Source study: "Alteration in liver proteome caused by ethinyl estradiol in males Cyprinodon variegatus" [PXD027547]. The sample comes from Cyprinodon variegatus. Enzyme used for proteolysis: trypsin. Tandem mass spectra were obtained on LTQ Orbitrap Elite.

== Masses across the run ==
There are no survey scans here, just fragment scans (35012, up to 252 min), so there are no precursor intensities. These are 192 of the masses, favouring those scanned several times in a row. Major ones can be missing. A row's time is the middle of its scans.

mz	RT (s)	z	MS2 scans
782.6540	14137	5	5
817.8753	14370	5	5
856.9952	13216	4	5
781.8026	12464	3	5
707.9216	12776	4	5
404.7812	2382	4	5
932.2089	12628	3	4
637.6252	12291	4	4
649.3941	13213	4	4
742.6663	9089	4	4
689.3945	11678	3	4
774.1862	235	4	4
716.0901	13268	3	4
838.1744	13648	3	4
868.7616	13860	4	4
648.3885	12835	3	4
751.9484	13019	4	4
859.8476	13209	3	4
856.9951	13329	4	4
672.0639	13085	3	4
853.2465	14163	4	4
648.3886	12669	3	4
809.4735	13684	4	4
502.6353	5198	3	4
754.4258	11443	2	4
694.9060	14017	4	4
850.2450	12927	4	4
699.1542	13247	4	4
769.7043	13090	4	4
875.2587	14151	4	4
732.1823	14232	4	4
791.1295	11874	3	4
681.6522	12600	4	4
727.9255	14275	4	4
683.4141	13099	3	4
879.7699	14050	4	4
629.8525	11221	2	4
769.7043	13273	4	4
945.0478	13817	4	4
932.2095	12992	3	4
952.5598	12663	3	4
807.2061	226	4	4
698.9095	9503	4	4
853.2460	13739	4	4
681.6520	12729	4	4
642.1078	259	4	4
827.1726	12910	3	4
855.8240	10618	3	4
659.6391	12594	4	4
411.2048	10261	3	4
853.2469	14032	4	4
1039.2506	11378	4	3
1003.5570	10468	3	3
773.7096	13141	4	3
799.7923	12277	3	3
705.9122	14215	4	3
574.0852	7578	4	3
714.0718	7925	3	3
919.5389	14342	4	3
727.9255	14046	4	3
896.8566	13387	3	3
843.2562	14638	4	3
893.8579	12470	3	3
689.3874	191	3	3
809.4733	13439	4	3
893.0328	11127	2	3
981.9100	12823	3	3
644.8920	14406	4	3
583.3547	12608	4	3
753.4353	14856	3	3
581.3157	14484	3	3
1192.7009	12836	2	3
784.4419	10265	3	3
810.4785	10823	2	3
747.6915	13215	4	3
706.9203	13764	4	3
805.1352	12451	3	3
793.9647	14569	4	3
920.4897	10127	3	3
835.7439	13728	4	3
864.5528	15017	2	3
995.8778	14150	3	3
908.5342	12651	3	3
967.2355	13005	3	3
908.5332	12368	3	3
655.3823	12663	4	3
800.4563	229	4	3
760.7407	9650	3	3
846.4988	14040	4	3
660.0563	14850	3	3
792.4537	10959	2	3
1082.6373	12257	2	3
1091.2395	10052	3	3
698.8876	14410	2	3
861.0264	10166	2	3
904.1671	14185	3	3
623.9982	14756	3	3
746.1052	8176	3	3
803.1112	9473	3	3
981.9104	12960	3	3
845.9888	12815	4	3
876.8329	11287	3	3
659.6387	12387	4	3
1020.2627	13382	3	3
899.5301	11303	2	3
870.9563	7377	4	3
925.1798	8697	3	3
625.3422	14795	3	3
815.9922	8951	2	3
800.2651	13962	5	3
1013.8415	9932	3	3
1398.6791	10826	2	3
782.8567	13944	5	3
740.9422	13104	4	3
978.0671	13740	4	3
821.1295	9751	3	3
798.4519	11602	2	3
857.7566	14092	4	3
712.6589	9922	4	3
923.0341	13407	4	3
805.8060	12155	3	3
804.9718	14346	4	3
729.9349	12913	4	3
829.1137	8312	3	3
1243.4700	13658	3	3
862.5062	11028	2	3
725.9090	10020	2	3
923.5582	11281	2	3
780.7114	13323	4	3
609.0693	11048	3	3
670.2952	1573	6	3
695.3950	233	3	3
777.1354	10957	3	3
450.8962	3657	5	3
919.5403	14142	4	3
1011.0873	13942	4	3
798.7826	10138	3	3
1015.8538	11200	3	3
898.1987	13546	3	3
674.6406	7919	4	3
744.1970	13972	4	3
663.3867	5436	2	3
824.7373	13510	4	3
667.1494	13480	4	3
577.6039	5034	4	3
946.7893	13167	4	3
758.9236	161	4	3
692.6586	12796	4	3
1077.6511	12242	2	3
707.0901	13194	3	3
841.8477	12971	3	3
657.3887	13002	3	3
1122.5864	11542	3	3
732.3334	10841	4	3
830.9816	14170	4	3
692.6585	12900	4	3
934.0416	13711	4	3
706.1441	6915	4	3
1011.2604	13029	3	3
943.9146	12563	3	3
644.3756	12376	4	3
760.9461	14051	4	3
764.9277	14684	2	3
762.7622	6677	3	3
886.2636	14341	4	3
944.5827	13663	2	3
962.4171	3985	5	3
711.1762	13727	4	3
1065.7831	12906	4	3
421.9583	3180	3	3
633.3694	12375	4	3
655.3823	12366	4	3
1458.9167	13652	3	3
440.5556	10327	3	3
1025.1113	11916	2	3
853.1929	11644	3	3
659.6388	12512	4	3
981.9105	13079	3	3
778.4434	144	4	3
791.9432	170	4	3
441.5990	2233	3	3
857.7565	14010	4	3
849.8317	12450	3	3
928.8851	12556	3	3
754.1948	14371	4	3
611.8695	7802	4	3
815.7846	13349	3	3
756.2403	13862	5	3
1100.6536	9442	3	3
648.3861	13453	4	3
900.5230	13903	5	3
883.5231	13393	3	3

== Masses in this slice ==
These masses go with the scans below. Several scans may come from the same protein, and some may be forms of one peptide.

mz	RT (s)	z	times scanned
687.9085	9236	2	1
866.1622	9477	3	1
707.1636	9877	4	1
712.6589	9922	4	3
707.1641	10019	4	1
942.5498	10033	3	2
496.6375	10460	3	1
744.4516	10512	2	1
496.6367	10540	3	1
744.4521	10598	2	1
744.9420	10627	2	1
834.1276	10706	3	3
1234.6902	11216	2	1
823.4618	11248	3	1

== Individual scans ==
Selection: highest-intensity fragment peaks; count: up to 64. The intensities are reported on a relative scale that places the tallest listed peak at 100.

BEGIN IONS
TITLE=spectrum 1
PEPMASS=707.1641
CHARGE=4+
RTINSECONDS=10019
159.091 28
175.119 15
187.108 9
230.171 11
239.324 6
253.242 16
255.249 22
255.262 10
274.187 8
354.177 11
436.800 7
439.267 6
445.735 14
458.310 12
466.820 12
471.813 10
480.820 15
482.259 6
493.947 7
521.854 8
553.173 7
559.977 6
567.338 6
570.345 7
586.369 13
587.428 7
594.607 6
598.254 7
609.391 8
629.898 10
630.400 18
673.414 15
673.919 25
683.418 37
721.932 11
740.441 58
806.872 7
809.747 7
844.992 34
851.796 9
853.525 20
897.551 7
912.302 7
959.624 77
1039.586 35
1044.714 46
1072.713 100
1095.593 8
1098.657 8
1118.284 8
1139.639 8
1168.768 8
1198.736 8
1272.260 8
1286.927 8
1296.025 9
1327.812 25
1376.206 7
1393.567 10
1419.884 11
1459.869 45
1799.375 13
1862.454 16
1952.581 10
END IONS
Peak labels:
| m/z | ion |
|---|---|
| 175.119 | y1 |
| 274.187 | y2 |
| 458.310 | y4 |
| 586.369 | y5 |
| 683.418 | y6 |
| 740.441 | y7 |
| 853.525 | y8 |
| 1039.586 | y10 |
| 587.428 | b1 |
| 436.800 | b4++ |
| 959.624 | b5 |
| 1072.713 | b6 |
| 629.898 | b7++ |
| 673.414 | b8++ |
| 1459.869 | b9 |
| 1327.812 | b8-H2O |
| 1044.714 | a6 |
| 354.177 | GPQA internal |
| 159.091 | Imm-W |
| 230.171 | intact tag |
Top hit: (+229.16)-K(+229.16)AITSLWSNIDVGEIGPQALVR [99%]
Source protein: Hemoglobin subunit epsilon 1 (A0A3Q2D152) (or a close relative)

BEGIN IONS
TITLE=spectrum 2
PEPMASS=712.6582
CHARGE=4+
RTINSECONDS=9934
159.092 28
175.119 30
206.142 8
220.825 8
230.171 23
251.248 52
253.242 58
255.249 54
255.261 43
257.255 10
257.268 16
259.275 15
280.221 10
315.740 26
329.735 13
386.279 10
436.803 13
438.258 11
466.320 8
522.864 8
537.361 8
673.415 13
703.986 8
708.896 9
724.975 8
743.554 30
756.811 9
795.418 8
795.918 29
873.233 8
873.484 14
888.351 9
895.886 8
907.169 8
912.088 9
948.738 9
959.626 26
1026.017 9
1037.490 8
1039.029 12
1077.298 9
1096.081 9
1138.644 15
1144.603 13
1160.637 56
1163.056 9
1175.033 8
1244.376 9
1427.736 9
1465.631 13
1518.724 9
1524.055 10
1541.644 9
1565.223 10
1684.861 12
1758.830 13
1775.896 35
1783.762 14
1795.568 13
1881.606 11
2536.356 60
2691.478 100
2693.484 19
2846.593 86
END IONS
Peak labels:
| m/z | ion |
|---|---|
| 175.119 | y1 |
| 1160.637 | y11 |
| 795.418 | y15++ |
| 1775.896 | y16 |
| 1039.029 | y19++ |
| 329.735 | b2++ |
| 386.279 | b3++ |
| 436.803 | b4++ |
| 959.626 | b5 |
| 673.415 | b8++ |
| 743.554 | a3 |
| 159.092 | Imm-W |
| 230.171 | intact tag |
Top hit: (+229.16)-K(+229.16)AITSLWSNIDVGEIGPQALVR plus a sodium ion in place of a proton (+21.982 Da), site not determined [40%]
Source protein: Hemoglobin subunit epsilon 1 (A0A3Q2D152) (or a close relative), if the peptide is right

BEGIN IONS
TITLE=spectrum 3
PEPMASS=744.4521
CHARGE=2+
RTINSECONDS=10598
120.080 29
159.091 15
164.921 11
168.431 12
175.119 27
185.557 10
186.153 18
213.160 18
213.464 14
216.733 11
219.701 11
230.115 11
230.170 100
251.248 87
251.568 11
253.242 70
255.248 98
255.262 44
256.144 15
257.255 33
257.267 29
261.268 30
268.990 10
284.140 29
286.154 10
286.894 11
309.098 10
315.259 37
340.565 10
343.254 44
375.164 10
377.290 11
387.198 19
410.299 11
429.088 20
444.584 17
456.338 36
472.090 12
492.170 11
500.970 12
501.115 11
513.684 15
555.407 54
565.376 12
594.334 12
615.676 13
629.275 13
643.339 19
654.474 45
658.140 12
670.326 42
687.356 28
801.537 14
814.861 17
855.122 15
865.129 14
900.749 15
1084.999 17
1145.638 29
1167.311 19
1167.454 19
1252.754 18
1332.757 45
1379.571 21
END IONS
Peak labels:
| m/z | ion |
|---|---|
| 175.119 | y1 |
| 687.356 | y5 |
| 1145.638 | y9 |
| 343.254 | b1 |
| 456.338 | b2 |
| 555.407 | b3 |
| 654.474 | b4 |
| 801.537 | b5 |
| 286.154 | y2-NH3 |
| 387.198 | y3-NH3 |
| 670.326 | y5-NH3 |
| 315.259 | a1 |
| 120.080 | Imm-F |
| 159.091 | Imm-W |
| 230.170 | intact tag |
Top hit: (+229.16)-LLVVFPWTQR [99%]
Source protein: Hemoglobin subunit epsilon 1 (A0A3Q2D152) (or a close relative)

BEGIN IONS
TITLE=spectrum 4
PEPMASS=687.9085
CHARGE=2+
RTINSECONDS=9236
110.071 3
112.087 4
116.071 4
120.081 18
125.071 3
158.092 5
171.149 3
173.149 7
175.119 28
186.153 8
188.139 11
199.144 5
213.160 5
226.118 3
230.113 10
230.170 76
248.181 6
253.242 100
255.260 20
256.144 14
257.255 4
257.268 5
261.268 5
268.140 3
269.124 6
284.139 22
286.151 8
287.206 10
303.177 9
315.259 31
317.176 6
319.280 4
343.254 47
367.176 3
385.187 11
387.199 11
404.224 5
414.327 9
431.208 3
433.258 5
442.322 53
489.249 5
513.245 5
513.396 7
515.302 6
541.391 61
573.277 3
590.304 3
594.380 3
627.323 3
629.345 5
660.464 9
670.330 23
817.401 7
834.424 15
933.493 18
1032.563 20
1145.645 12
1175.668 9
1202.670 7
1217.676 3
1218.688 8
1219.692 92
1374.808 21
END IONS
Relative to scan 3, the neutral mass is about 113.09 Da lighter. Recurring here: that scan's b1 and y1. Shifted by that mass: that scan's b3 to 442.322 (b2 here), b4 to 541.391 (b3 here), y9 to 1032.563 (y8 here).
Peak labels:
| m/z | ion |
|---|---|
| 175.119 | y1 |
| 303.177 | y2 |
| 404.224 | y3 |
| 590.304 | y4 |
| 834.424 | y6 |
| 933.493 | y7 |
| 1032.563 | y8 |
| 343.254 | b1 |
| 442.322 | b2 |
| 541.391 | b3 |
| 158.092 | y1-NH3 |
| 286.151 | y2-NH3 |
| 387.199 | y3-NH3 |
| 573.277 | y4-NH3 |
| 670.330 | y5-NH3 |
| 817.401 | y6-NH3 |
| 315.259 | a1 |
| 414.327 | a2 |
| 513.396 | a3 |
| 1374.808 | precursor |
| 171.149 | VV-CO internal |
| 199.144 | VV internal |
| 230.113 | TQ internal |
| 256.144 | PW-CO internal |
| 284.139 | PW internal |
| 367.176 | PWT-H2O internal |
| 385.187 | PWT internal |
| 431.208 | FPW internal |
| 513.245 | PWTQ internal |
| 112.087 | Imm-R-NH3 |
| 120.081 | Imm-F |
| 230.170 | intact tag |
Top hit: (+229.16)-LVVFPWTQR [99%]
Source protein: Hemoglobin subunit epsilon 1 (A0A3Q2D152) (or a close relative)

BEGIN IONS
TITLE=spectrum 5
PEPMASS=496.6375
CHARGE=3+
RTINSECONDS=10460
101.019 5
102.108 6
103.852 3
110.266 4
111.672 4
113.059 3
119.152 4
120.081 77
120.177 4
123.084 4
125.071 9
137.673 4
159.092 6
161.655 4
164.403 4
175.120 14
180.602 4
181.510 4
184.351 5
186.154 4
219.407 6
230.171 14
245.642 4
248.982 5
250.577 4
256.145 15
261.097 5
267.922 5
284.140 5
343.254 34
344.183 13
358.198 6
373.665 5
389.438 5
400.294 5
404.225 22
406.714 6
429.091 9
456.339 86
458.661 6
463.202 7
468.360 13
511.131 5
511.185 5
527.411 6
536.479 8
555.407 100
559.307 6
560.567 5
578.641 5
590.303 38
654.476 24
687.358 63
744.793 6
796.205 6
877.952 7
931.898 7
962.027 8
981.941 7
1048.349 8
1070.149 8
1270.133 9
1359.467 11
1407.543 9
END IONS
The same neutral mass as scan 3, at another charge, but 2 min earlier. Shared peaks include scan 3's b1, b2, b3, b4, y1 and y5.
Peak labels:
| m/z | ion |
|---|---|
| 175.120 | y1 |
| 404.225 | y3 |
| 590.303 | y4 |
| 687.358 | y5 |
| 344.183 | y5++ |
| 343.254 | b1 |
| 456.339 | b2 |
| 555.407 | b3 |
| 654.476 | b4 |
| 527.411 | a3 |
| 256.145 | PW-CO internal |
| 284.140 | PW internal |
| 120.081 | Imm-F |
| 159.092 | Imm-W |
| 230.171 | intact tag |
Top hit: (+229.16)-LLVVFPWTQR [99%]
Source protein: Hemoglobin subunit epsilon 1 (A0A3Q2D152) (or a close relative)

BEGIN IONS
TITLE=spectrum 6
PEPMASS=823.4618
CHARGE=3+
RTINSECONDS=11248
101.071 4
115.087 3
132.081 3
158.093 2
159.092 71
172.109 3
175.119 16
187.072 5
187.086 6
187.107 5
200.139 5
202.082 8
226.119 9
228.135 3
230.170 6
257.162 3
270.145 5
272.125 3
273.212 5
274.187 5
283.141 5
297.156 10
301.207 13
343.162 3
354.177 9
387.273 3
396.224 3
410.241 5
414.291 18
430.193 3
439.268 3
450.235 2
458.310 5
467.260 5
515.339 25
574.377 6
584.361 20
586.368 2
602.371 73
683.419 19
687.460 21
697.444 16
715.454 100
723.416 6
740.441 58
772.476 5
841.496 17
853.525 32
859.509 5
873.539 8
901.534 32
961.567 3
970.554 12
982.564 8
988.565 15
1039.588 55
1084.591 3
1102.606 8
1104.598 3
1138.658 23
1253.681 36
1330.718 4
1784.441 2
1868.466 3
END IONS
Relative to scan 1, the neutral mass is about 357.26 Da lighter. Shared peaks include scan 1's y1, y2, y4, y5, y6, y7, y8 and y10. Moved by the same mass: that scan's b5 to 602.371 (b4 here), b6 to 715.454 (b5 here), b9 to 1102.606 (b8 here).
Peak labels:
| m/z | ion |
|---|---|
| 175.119 | y1 |
| 274.187 | y2 |
| 387.273 | y3 |
| 458.310 | y4 |
| 586.368 | y5 |
| 683.419 | y6 |
| 740.441 | y7 |
| 853.525 | y8 |
| 982.564 | y9 |
| 1039.588 | y10 |
| 1138.658 | y11 |
| 1253.681 | y12 |
| 1084.591 | y20++ |
| 301.207 | b1 |
| 414.291 | b2 |
| 515.339 | b3 |
| 602.371 | b4 |
| 715.454 | b5 |
| 901.534 | b6 |
| 988.565 | b7 |
| 1102.606 | b8 |
| 1330.718 | b10 |
| 158.093 | y1-NH3 |
| 257.162 | y2-NH3 |
| 723.416 | y7-NH3 |
| 584.361 | b4-H2O |
| 697.444 | b5-H2O |
| 970.554 | b7-H2O |
| 273.212 | a1 |
| 574.377 | a4 |
| 687.460 | a5 |
| 873.539 | a6 |
| 187.072 | GE internal |
| 200.139 | NI-CO internal |
| 202.082 | SN internal |
| 226.119 | PQ internal |
| 228.135 | NI internal |
| 272.125 | DVG internal |
| 283.141 | GPQ internal |
| 297.156 | PQA internal |
| 343.162 | NID internal |
| 354.177 | GPQA internal |
| 396.224 | IGPQ internal |
| 410.241 | PQAL internal |
| 430.193 | SNID internal |
| 101.071 | Imm-Q |
| 159.092 | Imm-W |
| 230.170 | intact tag |
Top hit: (+229.16)-AITSLWSNIDVGEIGPQALVR [99%]
Source protein: Hemoglobin subunit epsilon 1 (A0A3Q2D152) (or a close relative)

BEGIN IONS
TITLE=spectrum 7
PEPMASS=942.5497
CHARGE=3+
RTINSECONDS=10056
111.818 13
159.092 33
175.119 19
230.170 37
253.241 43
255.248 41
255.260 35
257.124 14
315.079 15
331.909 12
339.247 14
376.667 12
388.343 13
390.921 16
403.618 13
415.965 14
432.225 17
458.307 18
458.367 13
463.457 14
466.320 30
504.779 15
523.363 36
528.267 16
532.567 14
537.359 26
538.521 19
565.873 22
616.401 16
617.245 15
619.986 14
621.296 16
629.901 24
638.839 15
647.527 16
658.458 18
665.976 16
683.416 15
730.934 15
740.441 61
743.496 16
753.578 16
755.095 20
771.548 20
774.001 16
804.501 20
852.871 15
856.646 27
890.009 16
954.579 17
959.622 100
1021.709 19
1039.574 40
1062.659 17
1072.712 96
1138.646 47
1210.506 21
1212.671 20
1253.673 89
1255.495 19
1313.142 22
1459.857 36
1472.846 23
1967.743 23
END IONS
The same neutral mass as scan 1, in a different charge state. Recurring here: scan 1's b6, b7++, b9, y1, y4, y6, y7 and y10.
Peak labels:
| m/z | ion |
|---|---|
| 175.119 | y1 |
| 458.307 | y4 |
| 683.416 | y6 |
| 740.441 | y7 |
| 1039.574 | y10 |
| 1138.646 | y11 |
| 1253.673 | y12 |
| 658.458 | b2 |
| 771.548 | b3 |
| 959.622 | b5 |
| 1072.712 | b6 |
| 629.901 | b7++ |
| 1459.857 | b9 |
| 159.092 | Imm-W |
| 230.170 | intact tag |
Top hit: (+229.16)-K(+229.16)AITSLWSNIDVGEIGPQALVR [99%]
Source protein: Hemoglobin subunit epsilon 1 (A0A3Q2D152) (or a close relative)

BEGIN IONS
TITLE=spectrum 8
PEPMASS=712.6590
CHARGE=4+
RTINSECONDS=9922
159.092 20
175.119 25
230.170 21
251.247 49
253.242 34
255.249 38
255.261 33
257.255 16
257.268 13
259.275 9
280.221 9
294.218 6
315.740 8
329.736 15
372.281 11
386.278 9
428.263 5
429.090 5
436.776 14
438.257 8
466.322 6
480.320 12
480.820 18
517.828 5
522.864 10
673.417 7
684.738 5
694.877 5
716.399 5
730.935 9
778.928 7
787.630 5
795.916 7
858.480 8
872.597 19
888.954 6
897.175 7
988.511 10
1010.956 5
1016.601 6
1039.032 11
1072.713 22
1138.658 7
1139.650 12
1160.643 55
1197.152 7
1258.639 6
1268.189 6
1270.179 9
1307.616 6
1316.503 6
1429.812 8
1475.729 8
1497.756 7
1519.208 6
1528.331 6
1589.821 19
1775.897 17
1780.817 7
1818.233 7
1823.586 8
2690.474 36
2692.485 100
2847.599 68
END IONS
Against scan 1, this peptide measures about 21.98 Da heavier. Recurring here: scan 1's b6, b8++ and y1.
Peak labels:
| m/z | ion |
|---|---|
| 175.119 | y1 |
| 1160.643 | y11 |
| 694.877 | y13++ |
| 1589.821 | y15 |
| 1775.897 | y16 |
| 988.511 | y18++ |
| 1039.032 | y19++ |
| 294.218 | b1++ |
| 329.736 | b2++ |
| 386.278 | b3++ |
| 872.597 | b4 |
| 480.320 | b5++ |
| 1072.713 | b6 |
| 673.417 | b8++ |
| 1258.639 | y12-NH3 |
| 2847.599 | precursor |
| 159.092 | Imm-W |
| 230.170 | intact tag |
Top hit: (+229.16)-K(+229.16)AITSLWSNIDVGEIGPQALVR and a sodium ion in place of a proton (+21.982 Da), position not fixed by the fragments [90%]
Source protein: Hemoglobin subunit epsilon 1 (A0A3Q2D152) (or a close relative)

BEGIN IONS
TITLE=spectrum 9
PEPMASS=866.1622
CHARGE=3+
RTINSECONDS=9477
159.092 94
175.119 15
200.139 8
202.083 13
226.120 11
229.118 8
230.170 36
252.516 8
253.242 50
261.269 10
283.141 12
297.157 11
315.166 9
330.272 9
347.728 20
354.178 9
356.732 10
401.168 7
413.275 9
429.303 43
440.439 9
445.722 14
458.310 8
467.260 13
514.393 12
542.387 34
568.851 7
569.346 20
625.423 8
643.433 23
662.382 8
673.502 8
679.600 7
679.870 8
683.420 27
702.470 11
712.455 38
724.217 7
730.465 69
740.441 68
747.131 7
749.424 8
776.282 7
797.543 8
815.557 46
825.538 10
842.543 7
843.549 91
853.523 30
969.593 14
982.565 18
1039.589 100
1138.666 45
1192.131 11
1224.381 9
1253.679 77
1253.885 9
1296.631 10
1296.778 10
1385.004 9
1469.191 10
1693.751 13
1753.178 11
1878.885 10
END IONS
Relative to scan 7, this peptide measures about 229.16 Da lighter. Shared peaks include that scan's y1, y4, y6, y7, y10, y11 and y12. Shifted by that mass: scan 7's b2 to 429.303, b3 to 542.387, b5 to 730.465, b6 to 843.549.
Peak labels:
| m/z | ion |
|---|---|
| 175.119 | y1 |
| 458.310 | y4 |
| 683.420 | y6 |
| 740.441 | y7 |
| 853.523 | y8 |
| 982.565 | y9 |
| 1039.589 | y10 |
| 1138.666 | y11 |
| 1253.679 | y12 |
| 429.303 | b2 |
| 542.387 | b3 |
| 643.433 | b4 |
| 730.465 | b5 |
| 843.549 | b6 |
| 569.346 | y5-NH3 |
| 625.423 | b4-H2O |
| 712.455 | b5-H2O |
| 356.732 | b5-H2O++ |
| 825.538 | b6-H2O |
| 413.275 | b6-H2O++ |
| 330.272 | a1 |
| 514.393 | a3 |
| 702.470 | a5 |
| 815.557 | a6 |
| 202.083 | SN internal |
| 226.120 | PQ internal |
| 229.118 | ID internal |
| 283.141 | GPQ internal |
| 297.157 | PQA internal |
| 315.166 | SNI internal |
| 354.178 | GPQA internal |
| 401.168 | DVGE internal |
| 159.092 | Imm-W |
| 230.170 | intact tag |
Top hit: K(+229.16)AITSLWSNIDVGEIGPQALVR [98%]
Source protein: Hemoglobin subunit epsilon 1 (A0A3Q2D152) (or a close relative)

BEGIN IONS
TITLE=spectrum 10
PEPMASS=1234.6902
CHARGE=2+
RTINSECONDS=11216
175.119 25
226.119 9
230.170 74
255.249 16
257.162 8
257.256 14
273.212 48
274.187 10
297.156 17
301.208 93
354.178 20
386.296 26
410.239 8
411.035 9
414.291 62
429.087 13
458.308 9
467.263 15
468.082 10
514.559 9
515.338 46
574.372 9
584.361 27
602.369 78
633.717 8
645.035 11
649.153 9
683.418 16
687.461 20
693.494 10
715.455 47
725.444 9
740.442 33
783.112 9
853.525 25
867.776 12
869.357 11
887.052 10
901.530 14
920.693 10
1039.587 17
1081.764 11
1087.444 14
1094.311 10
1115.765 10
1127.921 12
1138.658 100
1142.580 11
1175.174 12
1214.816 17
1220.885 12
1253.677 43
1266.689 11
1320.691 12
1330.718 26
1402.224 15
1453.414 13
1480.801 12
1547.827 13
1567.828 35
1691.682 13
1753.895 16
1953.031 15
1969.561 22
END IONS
The same neutral mass as scan 6, in a different charge state. The peaks in common include that scan's y2, y4, y6, y7, y8, y10, y11 and y12.
Peak labels:
| m/z | ion |
|---|---|
| 175.119 | y1 |
| 274.187 | y2 |
| 458.308 | y4 |
| 683.418 | y6 |
| 740.442 | y7 |
| 853.525 | y8 |
| 1039.587 | y10 |
| 1138.658 | y11 |
| 1253.677 | y12 |
| 1480.801 | y14 |
| 1567.828 | y15 |
| 301.208 | b1 |
| 414.291 | b2 |
| 515.338 | b3 |
| 602.369 | b4 |
| 715.455 | b5 |
| 901.530 | b6 |
| 1330.718 | b10 |
| 257.162 | y2-NH3 |
| 584.361 | b4-H2O |
| 273.212 | a1 |
| 386.296 | a2 |
| 574.372 | a4 |
| 687.461 | a5 |
| 226.119 | PQ internal |
| 297.156 | PQA internal |
| 354.178 | GPQA internal |
| 410.239 | PQAL internal |
| 230.170 | intact tag |
Top hit: (+229.16)-AITSLWSNIDVGEIGPQALVR [99%]
Source protein: Hemoglobin subunit epsilon 1 (A0A3Q2D152) (or a close relative)

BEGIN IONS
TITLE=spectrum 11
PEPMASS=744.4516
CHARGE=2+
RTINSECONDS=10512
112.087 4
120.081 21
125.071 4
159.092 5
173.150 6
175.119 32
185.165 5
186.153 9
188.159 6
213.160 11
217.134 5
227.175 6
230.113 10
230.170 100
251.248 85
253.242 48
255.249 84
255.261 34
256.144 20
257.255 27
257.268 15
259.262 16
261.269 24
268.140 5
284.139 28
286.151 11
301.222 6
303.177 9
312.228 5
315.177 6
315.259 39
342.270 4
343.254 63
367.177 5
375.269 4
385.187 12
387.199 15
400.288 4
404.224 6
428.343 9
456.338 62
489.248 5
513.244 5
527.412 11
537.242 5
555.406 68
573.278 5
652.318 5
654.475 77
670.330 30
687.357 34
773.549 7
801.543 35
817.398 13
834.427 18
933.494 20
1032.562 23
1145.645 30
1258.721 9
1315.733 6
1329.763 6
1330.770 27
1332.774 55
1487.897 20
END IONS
The same precursor as scan 3. Recurring here: that scan's b1, b2, b3, b4, b5, y1, y5 and y9.
Peak labels:
| m/z | ion |
|---|---|
| 175.119 | y1 |
| 303.177 | y2 |
| 404.224 | y3 |
| 687.357 | y5 |
| 834.427 | y6 |
| 933.494 | y7 |
| 1032.562 | y8 |
| 1145.645 | y9 |
| 343.254 | b1 |
| 456.338 | b2 |
| 555.406 | b3 |
| 654.475 | b4 |
| 801.543 | b5 |
| 286.151 | y2-NH3 |
| 387.199 | y3-NH3 |
| 573.278 | y4-NH3 |
| 670.330 | y5-NH3 |
| 817.398 | y6-NH3 |
| 315.259 | a1 |
| 428.343 | a2 |
| 527.412 | a3 |
| 773.549 | a5 |
| 1487.897 | precursor |
| 185.165 | LV-CO internal |
| 213.160 | LV internal |
| 230.113 | TQ internal |
| 256.144 | PW-CO internal |
| 284.139 | PW internal |
| 312.228 | LVV internal |
| 367.177 | PWT-H2O internal |
| 385.187 | PWT internal |
| 513.244 | PWTQ internal |
| 112.087 | Imm-R-NH3 |
| 120.081 | Imm-F |
| 159.092 | Imm-W |
| 230.170 | intact tag |
Top hit: (+229.16)-LLVVFPWTQR [99%]
Source protein: Hemoglobin subunit epsilon 1 (A0A3Q2D152) (or a close relative)

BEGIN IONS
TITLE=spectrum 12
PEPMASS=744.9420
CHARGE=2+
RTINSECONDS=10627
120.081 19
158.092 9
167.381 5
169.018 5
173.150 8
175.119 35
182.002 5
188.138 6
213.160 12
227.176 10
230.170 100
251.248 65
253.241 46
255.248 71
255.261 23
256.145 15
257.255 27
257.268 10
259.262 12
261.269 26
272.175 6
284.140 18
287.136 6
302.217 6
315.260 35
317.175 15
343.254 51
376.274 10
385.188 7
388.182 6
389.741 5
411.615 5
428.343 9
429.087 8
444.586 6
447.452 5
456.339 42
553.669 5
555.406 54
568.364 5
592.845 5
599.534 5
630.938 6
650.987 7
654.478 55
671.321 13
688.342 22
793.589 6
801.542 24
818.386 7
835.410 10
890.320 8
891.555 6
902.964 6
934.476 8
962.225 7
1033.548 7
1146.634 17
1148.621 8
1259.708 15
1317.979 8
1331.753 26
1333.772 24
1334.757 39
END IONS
Against scan 5, the neutral mass is about 0.98 Da heavier. Recurring here: scan 5's b1, b2, b3, b4 and y1. Moved by the same mass: that scan's y5 to 688.342.
Peak labels:
| m/z | ion |
|---|---|
| 175.119 | y1 |
| 688.342 | y5 |
| 835.410 | y6 |
| 934.476 | y7 |
| 1033.548 | y8 |
| 1146.634 | y9 |
| 343.254 | b1 |
| 456.339 | b2 |
| 555.406 | b3 |
| 654.478 | b4 |
| 801.542 | b5 |
| 158.092 | y1-NH3 |
| 287.136 | y2-NH3 |
| 388.182 | y3-NH3 |
| 671.321 | y5-NH3 |
| 818.386 | y6-NH3 |
| 315.260 | a1 |
| 428.343 | a2 |
| 385.188 | PWT internal |
| 120.081 | Imm-F |
| 230.170 | intact tag |
Top hit: (+229.16)-LLVVFPWTQ(+0.98)R [99%]
Source protein: Hemoglobin subunit epsilon 1 (A0A3Q2D152) (or a close relative)

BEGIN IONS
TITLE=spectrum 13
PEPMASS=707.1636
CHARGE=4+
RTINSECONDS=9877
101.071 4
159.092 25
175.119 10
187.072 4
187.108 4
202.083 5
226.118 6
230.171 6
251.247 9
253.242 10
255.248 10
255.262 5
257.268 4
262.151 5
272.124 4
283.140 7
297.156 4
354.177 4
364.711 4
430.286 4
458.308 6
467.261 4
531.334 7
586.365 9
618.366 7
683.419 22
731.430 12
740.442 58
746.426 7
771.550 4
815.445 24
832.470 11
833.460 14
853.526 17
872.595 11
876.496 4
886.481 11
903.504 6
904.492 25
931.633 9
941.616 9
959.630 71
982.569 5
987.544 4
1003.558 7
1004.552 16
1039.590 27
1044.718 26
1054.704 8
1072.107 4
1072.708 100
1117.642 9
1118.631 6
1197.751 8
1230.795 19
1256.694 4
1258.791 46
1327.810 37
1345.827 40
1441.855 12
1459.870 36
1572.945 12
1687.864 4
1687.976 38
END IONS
Same neutral mass as scan 7, at another charge, but 3 min earlier. The peaks in common include that scan's b5, b6, b9, y1, y4, y6, y7 and y10.
Peak labels:
| m/z | ion |
|---|---|
| 175.119 | y1 |
| 458.308 | y4 |
| 586.365 | y5 |
| 683.419 | y6 |
| 740.442 | y7 |
| 853.526 | y8 |
| 982.569 | y9 |
| 1039.590 | y10 |
| 771.550 | b3 |
| 872.595 | b4 |
| 959.630 | b5 |
| 1072.708 | b6 |
| 1258.791 | b7 |
| 1345.827 | b8 |
| 1459.870 | b9 |
| 1572.945 | b10 |
| 1687.976 | b11 |
| 1072.107 | b16++ |
| 941.616 | b5-H2O |
| 1054.704 | b6-H2O |
| 1327.810 | b8-H2O |
| 1441.855 | b9-H2O |
| 931.633 | a5 |
| 1044.718 | a6 |
| 1230.795 | a7 |
| 187.072 | GE internal |
| 202.083 | SN internal |
| 226.118 | PQ internal |
| 272.124 | DVG internal |
| 283.140 | GPQ internal |
| 297.156 | PQA internal |
| 354.177 | GPQA internal |
| 101.071 | Imm-Q |
| 159.092 | Imm-W |
| 230.171 | intact tag |
Top hit: (+229.16)-K(+229.16)AITSLWSNIDVGEIGPQALVR [99%]
Source protein: Hemoglobin subunit epsilon 1 (A0A3Q2D152) (or a close relative)
Looks chimeric with: (+229.16)-LSTSQSAVLTATGLIWSR [z=3] - y2 262.151, b2 430.286, b3 531.334, b4 618.366, b5 746.426, y7 832.470, b6 833.460, y8 903.504, b7 904.492, b8 1003.558, y9 1004.552, y10 1117.642

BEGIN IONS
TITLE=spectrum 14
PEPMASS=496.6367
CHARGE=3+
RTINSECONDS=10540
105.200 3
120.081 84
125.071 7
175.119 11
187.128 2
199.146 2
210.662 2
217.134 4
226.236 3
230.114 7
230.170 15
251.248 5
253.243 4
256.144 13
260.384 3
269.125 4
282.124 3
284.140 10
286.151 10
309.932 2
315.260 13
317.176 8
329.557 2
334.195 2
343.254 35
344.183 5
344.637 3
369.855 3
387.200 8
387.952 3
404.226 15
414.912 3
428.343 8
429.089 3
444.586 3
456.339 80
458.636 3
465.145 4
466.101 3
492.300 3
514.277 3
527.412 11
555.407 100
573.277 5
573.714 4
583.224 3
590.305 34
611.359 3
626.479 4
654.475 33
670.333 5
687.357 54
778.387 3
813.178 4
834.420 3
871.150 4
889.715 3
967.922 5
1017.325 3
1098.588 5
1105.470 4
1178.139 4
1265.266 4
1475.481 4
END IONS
Same neutral mass as scan 11, at another charge and at about the same time. The peaks in common include that scan's b1, b2, b3, b4, y1, y3, y5 and y6.
Peak labels:
| m/z | ion |
|---|---|
| 175.119 | y1 |
| 404.226 | y3 |
| 590.305 | y4 |
| 687.357 | y5 |
| 344.183 | y5++ |
| 834.420 | y6 |
| 343.254 | b1 |
| 456.339 | b2 |
| 555.407 | b3 |
| 654.475 | b4 |
| 286.151 | y2-NH3 |
| 387.200 | y3-NH3 |
| 573.277 | y4-NH3 |
| 670.333 | y5-NH3 |
| 315.260 | a1 |
| 428.343 | a2 |
| 527.412 | a3 |
| 626.479 | a4 |
| 230.114 | TQ internal |
| 256.144 | PW-CO internal |
| 284.140 | PW internal |
| 120.081 | Imm-F |
| 230.170 | intact tag |
Top hit: (+229.16)-LLVVFPWTQR [99%]
Source protein: Hemoglobin subunit epsilon 1 (A0A3Q2D152) (or a close relative)

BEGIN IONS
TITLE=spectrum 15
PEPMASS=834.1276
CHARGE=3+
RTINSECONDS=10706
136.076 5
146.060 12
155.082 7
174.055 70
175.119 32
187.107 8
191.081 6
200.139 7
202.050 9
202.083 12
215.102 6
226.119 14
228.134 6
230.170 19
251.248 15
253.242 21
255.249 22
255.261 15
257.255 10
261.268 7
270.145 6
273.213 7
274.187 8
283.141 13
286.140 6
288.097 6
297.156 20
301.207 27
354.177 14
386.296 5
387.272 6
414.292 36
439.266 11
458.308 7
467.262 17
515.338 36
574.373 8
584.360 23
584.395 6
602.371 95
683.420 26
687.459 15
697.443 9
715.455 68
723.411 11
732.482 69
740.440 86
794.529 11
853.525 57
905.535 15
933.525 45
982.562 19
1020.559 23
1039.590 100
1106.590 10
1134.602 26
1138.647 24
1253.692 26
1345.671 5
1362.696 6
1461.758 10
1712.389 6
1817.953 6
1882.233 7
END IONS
Relative to scan 10, the neutral mass is about 32.00 Da heavier. Shared peaks include that scan's y2, y4, y6, y7, y8, y10, y11 and y12. Shifted by that mass: scan 10's b6 to 933.525.
Peak labels:
| m/z | ion |
|---|---|
| 175.119 | y1 |
| 274.187 | y2 |
| 387.272 | y3 |
| 458.308 | y4 |
| 683.420 | y6 |
| 740.440 | y7 |
| 853.525 | y8 |
| 982.562 | y9 |
| 1039.590 | y10 |
| 1138.647 | y11 |
| 1253.692 | y12 |
| 301.207 | b1 |
| 414.292 | b2 |
| 515.338 | b3 |
| 602.371 | b4 |
| 715.455 | b5 |
| 933.525 | b6 |
| 1020.559 | b7 |
| 1134.602 | b8 |
| 1817.953 | b15 |
| 723.411 | y7-NH3 |
| 584.360 | b4-H2O |
| 697.443 | b5-H2O |
| 1345.671 | b10-NH3 |
| 273.213 | a1 |
| 386.296 | a2 |
| 574.373 | a4 |
| 687.459 | a5 |
| 905.535 | a6 |
| 155.082 | GP internal |
| 187.107 | DV-CO internal |
| 200.139 | NI-CO internal |
| 202.083 | SN internal |
| 215.102 | DV internal |
| 226.119 | PQ internal |
| 228.134 | NI internal |
| 283.141 | GPQ internal |
| 286.140 | VGE internal |
| 297.156 | PQA internal |
| 354.177 | GPQA internal |
| 230.170 | intact tag |
Top hit: (+229.16)-AITSLW(+31.99)SNIDVGEIGPQALVR [90%]
Source protein: Hemoglobin subunit epsilon 1 (A0A3Q2D152) (or a close relative)

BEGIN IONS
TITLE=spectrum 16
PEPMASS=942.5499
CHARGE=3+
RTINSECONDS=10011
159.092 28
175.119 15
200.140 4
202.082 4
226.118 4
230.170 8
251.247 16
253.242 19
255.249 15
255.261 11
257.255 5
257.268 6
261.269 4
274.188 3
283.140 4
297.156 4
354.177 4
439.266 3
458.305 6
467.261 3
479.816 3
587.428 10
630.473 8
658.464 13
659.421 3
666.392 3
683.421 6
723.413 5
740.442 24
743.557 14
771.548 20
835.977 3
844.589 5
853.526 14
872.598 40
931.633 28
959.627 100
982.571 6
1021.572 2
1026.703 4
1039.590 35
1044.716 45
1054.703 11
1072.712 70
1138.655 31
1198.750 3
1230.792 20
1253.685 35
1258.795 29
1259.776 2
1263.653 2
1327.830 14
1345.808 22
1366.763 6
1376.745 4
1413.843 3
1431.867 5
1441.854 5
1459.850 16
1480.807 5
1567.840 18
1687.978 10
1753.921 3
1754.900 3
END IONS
Same neutral mass as scan 1, in a different charge state and at about the same time. Recurring here: that scan's b6, y1, y2, y4, y6, y7, y8 and y10.
Peak labels:
| m/z | ion |
|---|---|
| 175.119 | y1 |
| 274.188 | y2 |
| 458.305 | y4 |
| 683.421 | y6 |
| 740.442 | y7 |
| 853.526 | y8 |
| 982.571 | y9 |
| 1039.590 | y10 |
| 1138.655 | y11 |
| 1253.685 | y12 |
| 1366.763 | y13 |
| 1480.807 | y14 |
| 1567.840 | y15 |
| 1753.921 | y16 |
| 587.428 | b1 |
| 658.464 | b2 |
| 771.548 | b3 |
| 872.598 | b4 |
| 959.627 | b5 |
| 1072.712 | b6 |
| 1258.795 | b7 |
| 1687.978 | b11 |
| 666.392 | y6-NH3 |
| 723.413 | y7-NH3 |
| 1021.572 | y10-H2O |
| 1054.703 | b6-H2O |
| 1441.854 | b9-H2O |
| 835.977 | b11-NH3++ |
| 630.473 | a2 |
| 743.557 | a3 |
| 931.633 | a5 |
| 1044.716 | a6 |
| 1230.792 | a7 |
| 202.082 | SN internal |
| 226.118 | PQ internal |
| 283.140 | GPQ internal |
| 297.156 | PQA internal |
| 354.177 | GPQA internal |
| 159.092 | Imm-W |
| 230.170 | intact tag |
Top hit: (+229.16)-K(+229.16)AITSLWSNIDVGEIGPQALVR [99%]
Source protein: Hemoglobin subunit epsilon 1 (A0A3Q2D152) (or a close relative)

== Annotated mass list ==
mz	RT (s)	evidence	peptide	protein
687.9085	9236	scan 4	(+229.16)-LVVFPWTQR	Hemoglobin subunit epsilon 1 (A0A3Q2D152) (or a close relative)
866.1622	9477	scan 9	K(+229.16)AITSLWSNIDVGEIGPQALVR	Hemoglobin subunit epsilon 1 (A0A3Q2D152) (or a close relative)
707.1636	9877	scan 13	(+229.16)-K(+229.16)AITSLWSNIDVGEIGPQALVR	Hemoglobin subunit epsilon 1 (A0A3Q2D152) (or a close relative)
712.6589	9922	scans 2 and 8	(+229.16)-K(+229.16)AITSLWSNIDVGEIGPQALVR plus a sodium ion in place of a proton (+21.982 Da), site not determined	Hemoglobin subunit epsilon 1 (A0A3Q2D152) (or a close relative)
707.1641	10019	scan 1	(+229.16)-K(+229.16)AITSLWSNIDVGEIGPQALVR	Hemoglobin subunit epsilon 1 (A0A3Q2D152) (or a close relative)
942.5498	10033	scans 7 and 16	(+229.16)-K(+229.16)AITSLWSNIDVGEIGPQALVR	Hemoglobin subunit epsilon 1 (A0A3Q2D152) (or a close relative)
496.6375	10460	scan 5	(+229.16)-LLVVFPWTQR	Hemoglobin subunit epsilon 1 (A0A3Q2D152) (or a close relative)
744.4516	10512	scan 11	(+229.16)-LLVVFPWTQR	Hemoglobin subunit epsilon 1 (A0A3Q2D152) (or a close relative)
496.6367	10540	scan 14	(+229.16)-LLVVFPWTQR	Hemoglobin subunit epsilon 1 (A0A3Q2D152) (or a close relative)
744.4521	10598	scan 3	(+229.16)-LLVVFPWTQR	Hemoglobin subunit epsilon 1 (A0A3Q2D152) (or a close relative)
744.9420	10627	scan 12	(+229.16)-LLVVFPWTQ(+0.98)R	Hemoglobin subunit epsilon 1 (A0A3Q2D152) (or a close relative)
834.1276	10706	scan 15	(+229.16)-AITSLW(+31.99)SNIDVGEIGPQALVR	Hemoglobin subunit epsilon 1 (A0A3Q2D152) (or a close relative)
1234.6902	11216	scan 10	(+229.16)-AITSLWSNIDVGEIGPQALVR	Hemoglobin subunit epsilon 1 (A0A3Q2D152) (or a close relative)
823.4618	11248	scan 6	(+229.16)-AITSLWSNIDVGEIGPQALVR	Hemoglobin subunit epsilon 1 (A0A3Q2D152) (or a close relative)

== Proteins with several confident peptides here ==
- Scans 1, 3, 4, 5, 6, 7, 8, 9, 10, 11, 12, 13, 14, 15 and 16: 4 peptides of Hemoglobin subunit epsilon 1 (A0A3Q2D152). These scans cover residues 10-41 of its 148 residues. Scan 2 may belong here too.